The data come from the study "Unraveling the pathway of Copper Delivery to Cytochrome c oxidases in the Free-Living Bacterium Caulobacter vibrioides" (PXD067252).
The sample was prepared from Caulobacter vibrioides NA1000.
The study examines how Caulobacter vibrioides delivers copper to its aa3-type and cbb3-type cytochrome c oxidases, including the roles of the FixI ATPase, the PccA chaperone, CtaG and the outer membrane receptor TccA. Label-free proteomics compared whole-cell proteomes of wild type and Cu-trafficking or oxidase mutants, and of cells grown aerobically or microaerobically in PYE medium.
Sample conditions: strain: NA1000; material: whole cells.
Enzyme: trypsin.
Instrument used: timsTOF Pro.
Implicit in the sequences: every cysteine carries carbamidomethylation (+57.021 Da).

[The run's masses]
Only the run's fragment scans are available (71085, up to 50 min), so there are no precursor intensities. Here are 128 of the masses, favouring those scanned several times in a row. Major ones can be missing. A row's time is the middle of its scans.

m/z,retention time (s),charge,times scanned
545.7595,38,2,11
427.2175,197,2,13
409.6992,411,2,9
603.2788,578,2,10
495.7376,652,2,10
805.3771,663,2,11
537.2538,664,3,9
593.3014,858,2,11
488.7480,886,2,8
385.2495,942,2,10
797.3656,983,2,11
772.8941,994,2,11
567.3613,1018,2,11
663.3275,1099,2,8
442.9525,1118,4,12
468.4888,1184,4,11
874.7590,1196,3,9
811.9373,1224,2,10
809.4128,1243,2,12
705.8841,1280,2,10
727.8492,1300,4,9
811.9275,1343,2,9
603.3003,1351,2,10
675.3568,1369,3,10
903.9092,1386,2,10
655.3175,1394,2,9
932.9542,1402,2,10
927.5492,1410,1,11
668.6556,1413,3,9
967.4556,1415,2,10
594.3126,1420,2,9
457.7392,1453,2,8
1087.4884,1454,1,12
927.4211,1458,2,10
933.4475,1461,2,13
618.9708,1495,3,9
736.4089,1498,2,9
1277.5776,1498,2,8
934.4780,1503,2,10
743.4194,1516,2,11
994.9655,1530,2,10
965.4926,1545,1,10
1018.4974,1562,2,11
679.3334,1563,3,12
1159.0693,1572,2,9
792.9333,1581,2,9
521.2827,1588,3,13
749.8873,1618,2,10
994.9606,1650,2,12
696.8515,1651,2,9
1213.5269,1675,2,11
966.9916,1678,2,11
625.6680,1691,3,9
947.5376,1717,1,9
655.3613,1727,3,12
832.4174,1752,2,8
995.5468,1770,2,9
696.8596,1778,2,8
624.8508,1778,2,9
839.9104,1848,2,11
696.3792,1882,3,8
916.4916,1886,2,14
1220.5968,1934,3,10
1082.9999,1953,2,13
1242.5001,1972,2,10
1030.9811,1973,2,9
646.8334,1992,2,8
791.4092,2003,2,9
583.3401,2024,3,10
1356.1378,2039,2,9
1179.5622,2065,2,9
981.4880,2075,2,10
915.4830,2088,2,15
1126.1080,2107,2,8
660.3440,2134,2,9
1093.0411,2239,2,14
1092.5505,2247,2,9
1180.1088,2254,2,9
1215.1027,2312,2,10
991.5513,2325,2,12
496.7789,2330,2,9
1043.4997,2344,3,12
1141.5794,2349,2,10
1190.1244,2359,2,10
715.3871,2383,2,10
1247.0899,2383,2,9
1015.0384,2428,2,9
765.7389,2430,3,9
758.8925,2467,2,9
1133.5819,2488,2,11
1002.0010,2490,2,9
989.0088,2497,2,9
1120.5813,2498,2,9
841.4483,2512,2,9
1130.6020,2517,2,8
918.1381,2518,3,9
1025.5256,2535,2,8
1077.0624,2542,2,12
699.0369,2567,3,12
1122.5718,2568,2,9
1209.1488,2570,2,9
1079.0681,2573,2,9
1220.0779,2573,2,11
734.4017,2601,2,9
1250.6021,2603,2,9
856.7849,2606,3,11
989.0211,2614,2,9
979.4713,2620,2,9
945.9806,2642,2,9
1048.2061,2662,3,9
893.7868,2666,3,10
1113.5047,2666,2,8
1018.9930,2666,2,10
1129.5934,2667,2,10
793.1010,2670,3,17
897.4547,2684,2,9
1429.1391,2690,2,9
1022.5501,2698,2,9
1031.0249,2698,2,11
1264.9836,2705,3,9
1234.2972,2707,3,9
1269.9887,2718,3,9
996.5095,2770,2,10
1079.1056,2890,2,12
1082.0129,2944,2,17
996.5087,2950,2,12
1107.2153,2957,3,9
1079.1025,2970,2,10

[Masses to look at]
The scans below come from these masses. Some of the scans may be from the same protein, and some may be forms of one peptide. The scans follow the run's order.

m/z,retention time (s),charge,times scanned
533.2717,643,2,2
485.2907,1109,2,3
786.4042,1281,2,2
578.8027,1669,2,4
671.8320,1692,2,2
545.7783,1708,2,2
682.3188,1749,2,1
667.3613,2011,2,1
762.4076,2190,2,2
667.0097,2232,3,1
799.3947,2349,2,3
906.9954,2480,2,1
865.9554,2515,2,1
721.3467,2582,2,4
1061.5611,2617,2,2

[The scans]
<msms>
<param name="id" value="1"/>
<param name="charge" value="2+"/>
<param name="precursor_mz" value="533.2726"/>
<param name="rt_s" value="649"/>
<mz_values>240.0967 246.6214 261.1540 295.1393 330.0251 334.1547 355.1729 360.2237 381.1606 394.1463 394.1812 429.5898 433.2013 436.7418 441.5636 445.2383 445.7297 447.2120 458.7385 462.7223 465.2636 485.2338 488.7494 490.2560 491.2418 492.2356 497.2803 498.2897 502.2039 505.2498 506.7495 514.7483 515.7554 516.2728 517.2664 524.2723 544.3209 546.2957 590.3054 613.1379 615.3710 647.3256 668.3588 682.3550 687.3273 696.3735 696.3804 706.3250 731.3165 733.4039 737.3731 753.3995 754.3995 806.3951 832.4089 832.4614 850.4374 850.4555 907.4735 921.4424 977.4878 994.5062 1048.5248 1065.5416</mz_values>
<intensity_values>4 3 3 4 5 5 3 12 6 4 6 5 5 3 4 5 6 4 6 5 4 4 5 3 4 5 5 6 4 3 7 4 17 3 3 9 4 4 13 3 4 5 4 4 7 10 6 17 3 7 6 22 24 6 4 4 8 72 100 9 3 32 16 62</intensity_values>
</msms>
Assigned peaks: none made
Putative peptide: none found

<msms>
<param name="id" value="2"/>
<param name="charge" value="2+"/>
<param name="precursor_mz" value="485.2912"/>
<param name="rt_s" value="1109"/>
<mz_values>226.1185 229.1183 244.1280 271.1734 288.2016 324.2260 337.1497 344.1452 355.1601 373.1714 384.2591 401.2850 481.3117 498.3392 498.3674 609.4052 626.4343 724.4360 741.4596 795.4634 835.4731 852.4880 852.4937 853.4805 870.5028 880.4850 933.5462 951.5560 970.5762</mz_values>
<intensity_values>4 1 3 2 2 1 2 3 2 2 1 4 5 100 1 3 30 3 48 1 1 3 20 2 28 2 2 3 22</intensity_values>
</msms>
Assigned peaks: 229.12 b2, 244.13 internal-DK, 271.17 y2-NH3, 288.20 y2, 324.23 internal-PIL, 344.15 b3, 355.16 internal-EDK-H2O, 373.17 internal-EDK, 384.26 y3-NH3, 401.29 y3, 481.31 y4-NH3, 498.34 y4, 609.41 y5-NH3, 626.43 y5, 724.44 y6-NH3, 741.46 y6, 795.46 b7, 852.49 y7-H2O, 853.48 y7-NH3, 870.50 y7
Putative peptide: VEDKPILR
Assignment confidence: 0.99
Protein: ATP-dependent transporter SufC (sufC, A0A0H3C8K7)

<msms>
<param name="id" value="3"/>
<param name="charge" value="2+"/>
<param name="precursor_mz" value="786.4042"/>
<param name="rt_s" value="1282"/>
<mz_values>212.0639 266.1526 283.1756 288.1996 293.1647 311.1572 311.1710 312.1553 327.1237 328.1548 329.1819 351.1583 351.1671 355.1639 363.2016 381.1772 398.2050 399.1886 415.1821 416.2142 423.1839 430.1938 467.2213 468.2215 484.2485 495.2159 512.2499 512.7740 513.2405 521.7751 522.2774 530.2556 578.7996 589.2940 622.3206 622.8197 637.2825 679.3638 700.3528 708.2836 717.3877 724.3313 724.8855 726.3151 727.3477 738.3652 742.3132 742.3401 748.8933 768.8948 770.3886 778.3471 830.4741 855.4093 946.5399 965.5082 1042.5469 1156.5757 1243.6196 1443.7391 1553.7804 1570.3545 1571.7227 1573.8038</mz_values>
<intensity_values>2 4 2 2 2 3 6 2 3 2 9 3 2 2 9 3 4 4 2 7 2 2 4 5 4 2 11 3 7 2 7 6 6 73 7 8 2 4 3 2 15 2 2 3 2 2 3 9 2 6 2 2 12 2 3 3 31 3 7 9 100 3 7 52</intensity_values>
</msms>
Assigned peaks: none made
Putative peptide: none found

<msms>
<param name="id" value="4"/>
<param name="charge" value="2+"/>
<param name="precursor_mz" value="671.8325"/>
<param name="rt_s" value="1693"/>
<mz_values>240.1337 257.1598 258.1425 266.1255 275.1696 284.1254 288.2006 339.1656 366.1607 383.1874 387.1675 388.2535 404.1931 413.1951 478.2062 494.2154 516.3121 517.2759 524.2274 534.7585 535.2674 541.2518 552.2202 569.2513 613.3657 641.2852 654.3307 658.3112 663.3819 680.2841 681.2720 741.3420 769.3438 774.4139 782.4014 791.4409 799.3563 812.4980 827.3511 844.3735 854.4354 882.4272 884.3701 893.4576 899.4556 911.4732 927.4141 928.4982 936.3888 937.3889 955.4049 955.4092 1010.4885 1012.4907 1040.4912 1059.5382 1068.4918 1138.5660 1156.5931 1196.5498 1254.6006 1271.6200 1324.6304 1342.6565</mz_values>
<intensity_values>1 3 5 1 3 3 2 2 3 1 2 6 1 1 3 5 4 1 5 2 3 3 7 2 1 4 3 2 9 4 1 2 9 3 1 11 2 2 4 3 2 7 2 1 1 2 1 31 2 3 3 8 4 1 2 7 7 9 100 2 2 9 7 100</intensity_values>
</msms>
Assigned peaks: 257.16 y2-H2O, 258.14 y2-NH3, 266.13 internal-HQ, 275.17 y2, 284.13 b3, 366.16 internal-PMH, 388.25 y3, 404.19 internal-QFQ, 413.20 internal-HQF, 478.21 b8 2+, 494.22 internal-PMHQ, 516.31 y4, 517.28 internal-QFQI, 524.23 a5, 541.25 internal-HQFQ, 552.22 b5, 641.29 internal-PMHQF, 663.38 y5, 680.28 b6, 769.34 internal-PMHQFQ, 774.41 y6-NH3, 791.44 y6, 799.36 a7, 827.35 b7, 911.47 y7-NH3, 927.41 a8, 928.50 y7, 937.39 b8-H2O, 955.41 b8, 1040.49 a9, 1059.54 y8, 1068.49 b9, 1156.59 y9, 1196.55 b10, 1254.60 y10-NH3, 1271.62 y10, 1342.66 precursor
Putative peptide: ADPMHQFQIQK
Assignment confidence: 0.99
Protein: ATP synthase subunit a (atpB, A0A0H3C557)

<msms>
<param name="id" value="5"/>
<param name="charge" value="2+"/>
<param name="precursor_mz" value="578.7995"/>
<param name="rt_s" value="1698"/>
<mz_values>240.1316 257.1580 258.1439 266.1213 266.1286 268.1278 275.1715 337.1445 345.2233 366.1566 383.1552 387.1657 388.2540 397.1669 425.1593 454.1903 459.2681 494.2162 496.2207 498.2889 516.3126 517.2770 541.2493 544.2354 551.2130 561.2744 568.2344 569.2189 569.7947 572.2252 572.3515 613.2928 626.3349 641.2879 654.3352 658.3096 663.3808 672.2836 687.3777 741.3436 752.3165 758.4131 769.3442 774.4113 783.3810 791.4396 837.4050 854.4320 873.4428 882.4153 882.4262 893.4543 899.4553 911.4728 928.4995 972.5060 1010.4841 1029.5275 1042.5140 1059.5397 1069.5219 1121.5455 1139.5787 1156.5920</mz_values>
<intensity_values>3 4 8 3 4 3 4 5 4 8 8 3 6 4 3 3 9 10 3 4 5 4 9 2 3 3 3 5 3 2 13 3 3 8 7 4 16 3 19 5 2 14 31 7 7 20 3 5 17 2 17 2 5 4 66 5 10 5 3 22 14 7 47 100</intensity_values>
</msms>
Against scan 4, this peptide measures about 186.07 Da lighter. Shared peaks include that scan's y2, y3, y4, y5, y6, y7 and y8. Shifted by that mass: that scan's b5 to 366.16 (b3 here), b6 to 494.22 (b4 here), b7 to 641.29 (b5 here), b8 to 769.34 (b6 here), b9 to 882.43 (b7 here).
Assigned peaks: 257.16 y2-H2O, 258.14 y2-NH3, 275.17 y2, 366.16 b3, 388.25 y3, 397.17 internal-MHQ, 494.22 b4, 516.31 y4, 517.28 internal-QFQI, 541.25 internal-HQFQ, 544.24 internal-MHQF, 569.79 precursor-H2O 2+, 613.29 a5, 641.29 b5, 663.38 y5, 741.34 a6, 752.32 b6-NH3, 769.34 b6, 774.41 y6-NH3, 791.44 y6, 854.43 a7, 882.43 b7, 911.47 y7-NH3, 928.50 y7, 1010.48 b8, 1042.51 y8-NH3, 1059.54 y8, 1156.59 precursor
Putative peptide: PMHQFQIQK
Assignment confidence: 0.99
Protein: ATP synthase subunit a (atpB, A0A0H3C557)

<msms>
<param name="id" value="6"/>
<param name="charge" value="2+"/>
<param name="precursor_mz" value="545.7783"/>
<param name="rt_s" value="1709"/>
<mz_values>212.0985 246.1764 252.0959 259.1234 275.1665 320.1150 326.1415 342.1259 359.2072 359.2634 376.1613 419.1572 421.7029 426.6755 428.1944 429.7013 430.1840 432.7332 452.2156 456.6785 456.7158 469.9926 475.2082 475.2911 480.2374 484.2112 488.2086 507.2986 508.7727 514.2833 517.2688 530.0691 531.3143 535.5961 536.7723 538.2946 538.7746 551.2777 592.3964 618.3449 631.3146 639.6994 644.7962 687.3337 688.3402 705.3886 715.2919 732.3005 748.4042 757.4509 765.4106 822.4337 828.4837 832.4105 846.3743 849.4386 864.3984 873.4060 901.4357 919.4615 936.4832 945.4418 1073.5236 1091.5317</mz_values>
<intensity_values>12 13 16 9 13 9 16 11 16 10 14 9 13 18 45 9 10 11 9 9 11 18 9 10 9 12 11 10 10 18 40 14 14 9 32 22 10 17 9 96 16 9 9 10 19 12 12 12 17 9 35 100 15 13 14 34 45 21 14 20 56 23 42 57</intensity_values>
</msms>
Assigned peaks: 246.18 y2, 252.10 b3-NH3, 326.14 b4, 359.26 y3, 514.28 y5-NH3, 517.27 y10 2+, 531.31 y5, 536.77 precursor-H2O 2+, 618.34 y6, 732.30 b8, 765.41 y7, 822.43 y8, 919.46 y9-NH3, 936.48 y9
Putative peptide: GPNGFSGDLVK
Assignment confidence: 0.99
Protein: Xylose isomerase family protein (CCNA_01701, A0A0H3C817)

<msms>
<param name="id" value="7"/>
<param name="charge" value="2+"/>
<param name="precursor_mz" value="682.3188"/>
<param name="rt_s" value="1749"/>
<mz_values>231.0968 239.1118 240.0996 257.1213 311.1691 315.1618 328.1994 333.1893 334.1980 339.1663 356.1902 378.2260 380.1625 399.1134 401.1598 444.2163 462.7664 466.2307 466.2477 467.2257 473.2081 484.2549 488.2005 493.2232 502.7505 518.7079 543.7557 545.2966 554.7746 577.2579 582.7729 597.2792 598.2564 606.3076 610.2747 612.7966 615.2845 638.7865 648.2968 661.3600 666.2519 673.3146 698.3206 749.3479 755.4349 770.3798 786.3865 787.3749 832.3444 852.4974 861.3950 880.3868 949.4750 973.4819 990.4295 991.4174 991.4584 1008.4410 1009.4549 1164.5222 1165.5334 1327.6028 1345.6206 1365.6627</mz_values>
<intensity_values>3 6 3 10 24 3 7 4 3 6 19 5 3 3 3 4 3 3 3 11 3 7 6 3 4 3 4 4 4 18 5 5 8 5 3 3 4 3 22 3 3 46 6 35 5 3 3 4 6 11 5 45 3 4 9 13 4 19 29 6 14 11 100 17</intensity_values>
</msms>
Assigned peaks: 239.11 b3-H2O, 240.10 b3-NH3, 257.12 b3, 333.19 y2, 339.17 b4-NH3, 356.19 b4, 444.22 y3-H2O, 466.25 b5-H2O, 467.23 b5-NH3, 484.25 b5, 577.26 y4, 582.77 y10 2+, 597.28 b6-H2O, 598.26 b6-NH3, 615.28 b6, 648.30 y5, 673.31 precursor-H2O 2+, 698.32 b7-H2O, 749.35 y6, 787.37 b8, 880.39 y7, 990.43 y8-H2O, 991.42 y8-NH3, 1008.44 y8, 1164.52 y10
Putative peptide: QAGVQMTADEWK
Assignment confidence: 0.99
Protein: Xylose isomerase family protein (CCNA_01701, A0A0H3C817)

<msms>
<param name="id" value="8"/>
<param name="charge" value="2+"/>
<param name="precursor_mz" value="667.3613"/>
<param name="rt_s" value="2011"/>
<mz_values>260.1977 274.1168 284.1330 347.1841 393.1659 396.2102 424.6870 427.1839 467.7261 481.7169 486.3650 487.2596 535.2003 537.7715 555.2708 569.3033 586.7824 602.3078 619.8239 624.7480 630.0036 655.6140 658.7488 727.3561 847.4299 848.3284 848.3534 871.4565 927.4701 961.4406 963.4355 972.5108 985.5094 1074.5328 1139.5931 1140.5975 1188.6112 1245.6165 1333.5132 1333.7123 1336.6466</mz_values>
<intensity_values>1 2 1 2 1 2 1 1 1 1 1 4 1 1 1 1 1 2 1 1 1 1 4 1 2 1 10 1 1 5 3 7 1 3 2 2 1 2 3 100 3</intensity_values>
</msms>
Assigned peaks: 260.20 y2, 424.69 b8 2+, 486.37 y4, 537.77 b10 2+, 848.35 b8, 961.44 b9, 1074.53 b10, 1333.71 precursor
Putative peptide: GRETTGMDILLK
Assignment confidence: 0.90
Protein: Xylose isomerase family protein (CCNA_01701, A0A0H3C817)

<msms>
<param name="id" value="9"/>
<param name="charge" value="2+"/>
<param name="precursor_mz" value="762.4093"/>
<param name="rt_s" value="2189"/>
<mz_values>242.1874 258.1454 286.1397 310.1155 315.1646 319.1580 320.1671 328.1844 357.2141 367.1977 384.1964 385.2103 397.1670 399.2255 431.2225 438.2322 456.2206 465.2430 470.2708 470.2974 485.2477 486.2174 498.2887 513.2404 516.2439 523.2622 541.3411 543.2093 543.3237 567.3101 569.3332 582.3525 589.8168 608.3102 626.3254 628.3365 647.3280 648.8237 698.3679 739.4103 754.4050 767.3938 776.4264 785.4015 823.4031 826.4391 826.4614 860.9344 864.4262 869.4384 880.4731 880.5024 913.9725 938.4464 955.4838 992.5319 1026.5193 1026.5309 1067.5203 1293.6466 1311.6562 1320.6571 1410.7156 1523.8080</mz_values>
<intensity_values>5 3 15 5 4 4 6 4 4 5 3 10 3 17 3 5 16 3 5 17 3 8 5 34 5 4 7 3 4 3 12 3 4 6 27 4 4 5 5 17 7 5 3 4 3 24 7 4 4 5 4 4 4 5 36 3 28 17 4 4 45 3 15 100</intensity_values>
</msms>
Assigned peaks: 286.14 internal-DGL, 310.12 internal-GHD, 319.16 y3, 328.18 b3, 357.21 a4, 367.20 b4-H2O, 385.21 b4, 456.22 y4, 470.30 a5, 498.29 b5, 513.24 y5, 569.33 b6, 589.82 y12-H2O 2+, 608.31 y6-H2O, 626.33 y6, 647.33 y13-H2O 2+, 698.37 b7, 739.41 y7, 767.39 b8-H2O, 785.40 b8, 826.44 y8, 880.47 b9-H2O, 938.45 y9-NH3, 955.48 y9, 1026.52 y10, 1293.65 y13-H2O, 1311.66 y13, 1320.66 b13, 1410.72 y14, 1523.81 precursor
Putative peptide: LVDGLAESIIGHDGK
Assignment confidence: 0.99
Protein: ATP synthase subunit a (atpB, A0A0H3C557)

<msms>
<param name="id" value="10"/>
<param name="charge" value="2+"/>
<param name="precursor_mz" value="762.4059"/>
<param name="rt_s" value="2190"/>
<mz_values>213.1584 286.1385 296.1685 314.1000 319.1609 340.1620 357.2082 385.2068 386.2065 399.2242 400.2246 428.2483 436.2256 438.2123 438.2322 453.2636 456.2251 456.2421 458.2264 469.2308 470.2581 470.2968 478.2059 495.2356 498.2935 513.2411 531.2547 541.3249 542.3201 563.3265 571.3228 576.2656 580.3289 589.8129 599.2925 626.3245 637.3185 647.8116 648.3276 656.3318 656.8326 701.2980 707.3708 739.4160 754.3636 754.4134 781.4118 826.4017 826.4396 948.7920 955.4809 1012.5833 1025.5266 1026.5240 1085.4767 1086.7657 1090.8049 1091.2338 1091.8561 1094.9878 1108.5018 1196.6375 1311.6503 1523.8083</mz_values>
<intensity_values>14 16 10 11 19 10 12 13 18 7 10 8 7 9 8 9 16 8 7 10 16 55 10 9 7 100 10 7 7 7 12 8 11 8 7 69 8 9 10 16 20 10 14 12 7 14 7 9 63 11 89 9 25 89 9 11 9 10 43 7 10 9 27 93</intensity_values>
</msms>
Same precursor as scan 9 and at about the same time. Shared peaks include scan 9's y4, y5, y6, y7, y8, y9, y10 and y13.
Assigned peaks: 213.16 b2, 286.14 internal-DGL, 319.16 y3, 385.21 b4, 438.21 y4-H2O, 456.23 y4, 470.30 a5, 495.24 y5-H2O, 498.29 b5, 513.24 y5, 589.81 y12-H2O 2+, 626.32 y6, 647.81 y13-NH3 2+, 656.33 y13 2+, 656.83 y13 2+ M+1, 739.42 y7, 826.44 y8, 955.48 y9, 1026.52 y10, 1196.64 y12, 1311.65 y13, 1523.81 precursor
Putative peptide: LVDGLAESIIGHDGK
Assignment confidence: 0.99
Protein: ATP synthase subunit a (atpB, A0A0H3C557)

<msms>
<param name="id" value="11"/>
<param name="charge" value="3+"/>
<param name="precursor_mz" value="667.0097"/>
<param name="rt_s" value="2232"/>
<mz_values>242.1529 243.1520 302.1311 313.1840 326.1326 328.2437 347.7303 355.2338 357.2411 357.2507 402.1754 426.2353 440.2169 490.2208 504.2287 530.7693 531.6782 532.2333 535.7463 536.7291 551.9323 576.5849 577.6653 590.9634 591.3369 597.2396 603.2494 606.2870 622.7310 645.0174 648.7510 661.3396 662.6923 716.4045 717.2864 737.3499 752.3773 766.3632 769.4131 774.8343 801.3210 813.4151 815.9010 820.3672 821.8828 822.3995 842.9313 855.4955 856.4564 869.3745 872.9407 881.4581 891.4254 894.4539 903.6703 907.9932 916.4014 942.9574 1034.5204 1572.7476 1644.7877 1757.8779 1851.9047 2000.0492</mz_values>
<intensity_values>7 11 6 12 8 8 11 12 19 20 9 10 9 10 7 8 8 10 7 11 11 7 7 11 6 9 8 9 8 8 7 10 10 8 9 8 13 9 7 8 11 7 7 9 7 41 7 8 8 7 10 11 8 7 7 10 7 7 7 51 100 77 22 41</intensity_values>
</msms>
Assigned peaks: 242.15 b3, 355.23 b4, 357.25 y3, 426.24 y7 2+, 661.34 precursor-NH3 3+, 821.88 b15 2+, 1034.52 b10, 1644.79 y14, 1757.88 y15
Putative peptide: AGILAGYHNHNFEFAPLK
Assignment confidence: 0.90
Protein: Xylose isomerase family protein (CCNA_01701, A0A0H3C817)

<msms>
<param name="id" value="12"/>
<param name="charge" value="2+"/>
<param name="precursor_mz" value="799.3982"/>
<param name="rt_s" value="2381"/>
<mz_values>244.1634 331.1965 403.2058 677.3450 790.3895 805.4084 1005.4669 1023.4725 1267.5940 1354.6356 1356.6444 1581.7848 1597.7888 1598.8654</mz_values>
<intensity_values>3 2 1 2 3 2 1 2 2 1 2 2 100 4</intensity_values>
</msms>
Assigned peaks: 244.16 y2, 331.20 y3, 403.21 b6 2+, 677.35 b5, 790.39 precursor-H2O 2+, 805.41 b6, 1005.47 b8-H2O, 1023.47 b8, 1267.59 b10, 1354.64 b11, 1597.79 precursor
Putative peptide: RMEIFQMSMLSPK
Assignment confidence: 0.90
Protein: ATP-dependent transporter SufC (sufC, A0A0H3C8K7)

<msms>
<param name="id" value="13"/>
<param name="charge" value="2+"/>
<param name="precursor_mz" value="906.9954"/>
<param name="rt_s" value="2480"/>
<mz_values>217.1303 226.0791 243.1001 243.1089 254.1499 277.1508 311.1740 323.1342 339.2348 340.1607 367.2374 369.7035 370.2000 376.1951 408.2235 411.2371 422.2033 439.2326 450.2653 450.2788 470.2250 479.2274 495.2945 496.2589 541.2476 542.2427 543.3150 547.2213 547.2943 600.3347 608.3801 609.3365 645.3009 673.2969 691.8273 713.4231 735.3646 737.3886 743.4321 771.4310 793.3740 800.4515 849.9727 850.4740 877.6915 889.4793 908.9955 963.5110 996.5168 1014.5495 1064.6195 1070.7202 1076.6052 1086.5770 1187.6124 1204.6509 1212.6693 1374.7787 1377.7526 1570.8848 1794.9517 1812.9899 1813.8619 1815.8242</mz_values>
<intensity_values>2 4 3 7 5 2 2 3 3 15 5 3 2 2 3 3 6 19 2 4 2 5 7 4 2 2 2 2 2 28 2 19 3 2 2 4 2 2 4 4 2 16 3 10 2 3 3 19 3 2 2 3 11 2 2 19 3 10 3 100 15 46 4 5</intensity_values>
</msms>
Assigned peaks: 226.08 b2-NH3, 243.11 b2, 254.15 internal-PVG, 323.13 b3-NH3, 340.16 b3, 411.24 a4, 422.20 b4-NH3, 439.23 b4, 479.23 b5-NH3, 495.29 internal-PVGIQ, 496.26 b5, 543.32 y5, 600.33 y6, 608.38 internal-PVGIQL, 609.34 b6, 713.42 y7, 737.39 b7, 800.45 y8, 849.97 y16 2+, 850.47 b8, 963.51 y9, 996.52 b9-NH3, 1076.61 y10, 1187.61 y11-NH3, 1204.65 y11, 1374.78 y13, 1570.88 y15, 1812.99 precursor
Putative peptide: NQPVGIQLYSLGPDLAK
Assignment confidence: 0.99
Protein: Xylose isomerase family protein (CCNA_01701, A0A0H3C817)

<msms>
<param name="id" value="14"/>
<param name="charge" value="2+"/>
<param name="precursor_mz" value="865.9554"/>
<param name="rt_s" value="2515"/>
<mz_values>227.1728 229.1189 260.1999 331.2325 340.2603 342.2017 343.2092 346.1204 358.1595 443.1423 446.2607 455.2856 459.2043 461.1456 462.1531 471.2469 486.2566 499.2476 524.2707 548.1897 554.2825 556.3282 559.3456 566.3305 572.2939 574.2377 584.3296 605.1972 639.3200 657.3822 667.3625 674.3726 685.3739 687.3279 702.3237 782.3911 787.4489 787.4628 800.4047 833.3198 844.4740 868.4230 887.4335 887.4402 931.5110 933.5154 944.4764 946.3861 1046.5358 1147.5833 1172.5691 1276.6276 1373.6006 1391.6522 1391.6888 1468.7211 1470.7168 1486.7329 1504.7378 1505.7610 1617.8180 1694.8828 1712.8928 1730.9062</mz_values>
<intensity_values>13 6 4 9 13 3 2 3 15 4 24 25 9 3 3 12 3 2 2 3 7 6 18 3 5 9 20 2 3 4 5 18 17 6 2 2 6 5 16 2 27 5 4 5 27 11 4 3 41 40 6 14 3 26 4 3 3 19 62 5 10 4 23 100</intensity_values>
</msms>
Assigned peaks: 227.17 b2, 229.12 internal-LD, 260.20 y2, 331.23 y3, 340.26 b3, 342.20 internal-ILD, 358.16 internal-LDE, 446.26 y4, 455.29 b4, 471.25 internal-ILDE, 559.35 y5, 584.33 b5, 657.38 a6, 667.36 b6-H2O, 674.37 y6, 685.37 b6, 687.33 y13-H2O 2+, 782.39 b7-H2O, 787.46 y7, 800.40 b7, 844.47 y8, 887.43 b8, 931.51 y9, 1046.54 y10, 1147.58 y11, 1172.57 b11, 1276.63 y12, 1391.65 y13, 1486.73 y14-H2O, 1504.74 y14, 1617.82 y15, 1730.91 precursor
Putative peptide: LILDETDSGLDIDALK
Assignment confidence: 0.99
Protein: ATP-dependent transporter SufC (sufC, A0A0H3C8K7)

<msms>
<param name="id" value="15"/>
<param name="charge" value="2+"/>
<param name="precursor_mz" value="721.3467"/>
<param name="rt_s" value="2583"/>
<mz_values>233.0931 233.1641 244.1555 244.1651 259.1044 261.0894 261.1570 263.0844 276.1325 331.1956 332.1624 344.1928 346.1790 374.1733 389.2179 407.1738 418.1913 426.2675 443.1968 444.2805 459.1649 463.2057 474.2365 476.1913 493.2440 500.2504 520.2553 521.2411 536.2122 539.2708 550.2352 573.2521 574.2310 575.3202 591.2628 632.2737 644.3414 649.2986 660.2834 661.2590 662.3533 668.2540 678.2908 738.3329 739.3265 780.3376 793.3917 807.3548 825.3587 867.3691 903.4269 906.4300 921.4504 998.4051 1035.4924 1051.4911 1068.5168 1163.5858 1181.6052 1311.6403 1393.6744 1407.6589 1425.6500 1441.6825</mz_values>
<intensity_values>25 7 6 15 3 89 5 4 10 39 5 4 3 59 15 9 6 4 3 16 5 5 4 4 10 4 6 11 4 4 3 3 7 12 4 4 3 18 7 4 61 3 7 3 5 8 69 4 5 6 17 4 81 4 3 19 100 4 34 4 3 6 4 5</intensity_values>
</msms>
Relative to scan 12, this peptide measures about 156.10 Da lighter. Recurring here: scan 12's y2 and y3. Moved by the same mass: scan 12's b5 to 521.24 (b4 here), b6 to 649.30 (b5 here), b8 to 867.37 (b7 here).
Assigned peaks: 233.09 a2, 233.16 internal-IF-CO, 244.17 y2, 261.09 b2, 261.16 internal-IF, 276.13 internal-FQ, 331.20 y3, 332.16 internal-SML, 346.18 a3, 374.17 b3, 389.22 internal-IFQ, 407.17 internal-FQM, 426.27 y4-H2O, 444.28 y4, 463.21 internal-MSML, 493.24 a4, 520.26 internal-IFQM, 521.24 b4, 575.32 y5, 632.27 b5-NH3, 644.34 y6-H2O, 649.30 b5, 662.35 y6, 780.34 b6, 793.39 y7, 867.37 b7, 921.45 y8, 998.41 b8, 1051.49 y9-NH3, 1068.52 y9, 1163.59 y10-H2O, 1181.61 y10, 1441.68 precursor
Putative peptide: MEIFQMSMLSPK
Assignment confidence: 0.99
Protein: ATP-dependent transporter SufC (sufC, A0A0H3C8K7)

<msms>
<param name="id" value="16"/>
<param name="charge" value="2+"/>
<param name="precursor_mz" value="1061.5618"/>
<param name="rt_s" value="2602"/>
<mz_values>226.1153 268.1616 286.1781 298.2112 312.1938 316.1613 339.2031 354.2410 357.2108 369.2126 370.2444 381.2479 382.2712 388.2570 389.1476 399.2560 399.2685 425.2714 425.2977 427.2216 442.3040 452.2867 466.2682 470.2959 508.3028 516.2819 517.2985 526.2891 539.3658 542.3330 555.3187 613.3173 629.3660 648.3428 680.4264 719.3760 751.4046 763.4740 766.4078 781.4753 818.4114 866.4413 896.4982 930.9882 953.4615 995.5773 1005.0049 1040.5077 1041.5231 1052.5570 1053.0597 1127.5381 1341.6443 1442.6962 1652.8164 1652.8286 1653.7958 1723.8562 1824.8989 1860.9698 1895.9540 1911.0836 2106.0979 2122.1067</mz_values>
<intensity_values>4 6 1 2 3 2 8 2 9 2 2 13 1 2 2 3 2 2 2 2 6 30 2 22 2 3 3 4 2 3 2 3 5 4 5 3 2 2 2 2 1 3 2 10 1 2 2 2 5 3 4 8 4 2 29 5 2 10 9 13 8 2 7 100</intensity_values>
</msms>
Assigned peaks: 286.18 internal-IAT, 298.21 b3, 312.19 internal-PLT, 357.21 internal-IATA, 370.24 y3-H2O, 381.25 b4-H2O, 388.26 y3, 389.15 internal-MEQ, 399.26 b4, 442.30 a5, 452.29 b5-H2O, 470.30 b5, 517.30 y4, 526.29 internal-PLTDV, 613.32 internal-PLTDVS, 648.34 y5, 680.43 b7, 719.38 y6, 763.47 b8-H2O, 781.48 b8, 818.41 y15-NH3 2+, 866.44 y7, 896.50 b9, 953.46 y8, 995.58 b10, 1005.00 y19 2+, 1040.51 y9, 1052.56 precursor-H2O 2+, 1053.06 precursor-NH3 2+, 1127.54 y10, 1341.64 y12, 1442.70 y13, 1652.82 y15, 1723.86 y16, 1824.90 y17, 1895.95 y18, 2122.11 precursor
Putative peptide: LIATAPLTDVSSSFAMEQIK
Assignment confidence: 0.99
Protein: AsnC-family transcriptional regulator (CCNA_00432, A0A0H3C5E2)
Likely interfering peptide: FLPALSPATLQSESLGQSFK, charge 2, m/z 1061.07; its peaks: 542.33 b5, 629.37 b6, 766.41 y7, 1860.97 y18

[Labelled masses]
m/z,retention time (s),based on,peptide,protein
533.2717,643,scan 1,not assigned,-
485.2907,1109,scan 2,VEDKPILR,sufC
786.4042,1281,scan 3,not assigned,-
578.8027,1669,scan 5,PMHQFQIQK,atpB
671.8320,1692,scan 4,ADPMHQFQIQK,atpB
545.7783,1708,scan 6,GPNGFSGDLVK,Xylose isomerase family protein (A0A0H3C817)
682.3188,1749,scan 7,QAGVQMTADEWK,Xylose isomerase family protein (A0A0H3C817)
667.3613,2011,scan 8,GRETTGMDILLK,Xylose isomerase family protein (A0A0H3C817)
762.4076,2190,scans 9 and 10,LVDGLAESIIGHDGK,atpB
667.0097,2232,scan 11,AGILAGYHNHNFEFAPLK,Xylose isomerase family protein (A0A0H3C817)
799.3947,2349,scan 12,RMEIFQMSMLSPK,sufC
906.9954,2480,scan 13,NQPVGIQLYSLGPDLAK,Xylose isomerase family protein (A0A0H3C817)
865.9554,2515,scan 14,LILDETDSGLDIDALK,sufC
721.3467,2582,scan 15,MEIFQMSMLSPK,sufC
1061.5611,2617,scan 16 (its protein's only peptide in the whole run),LIATAPLTDVSSSFAMEQIK,AsnC-family transcriptional regulator (A0A0H3C5E2) (rests on one peptide)

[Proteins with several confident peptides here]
- Scans 2, 12, 14 and 15: 4 peptides of ATP-dependent transporter SufC (sufC, A0A0H3C8K7). These scans cover residues 11-18, 153-165 and 167-182 of its 249 residues.
- Scans 4, 5, 9 and 10: 3 peptides of ATP synthase subunit a (atpB, A0A0H3C557). These scans cover residues 2-12 and 72-86 of its 253 residues.
- Scans 6, 7, 8, 11 and 13: 5 peptides of Xylose isomerase family protein (CCNA_01701, A0A0H3C817). These scans cover residues 53-69, 119-129, 160-171, 187-204 and 208-219 of its 328 residues.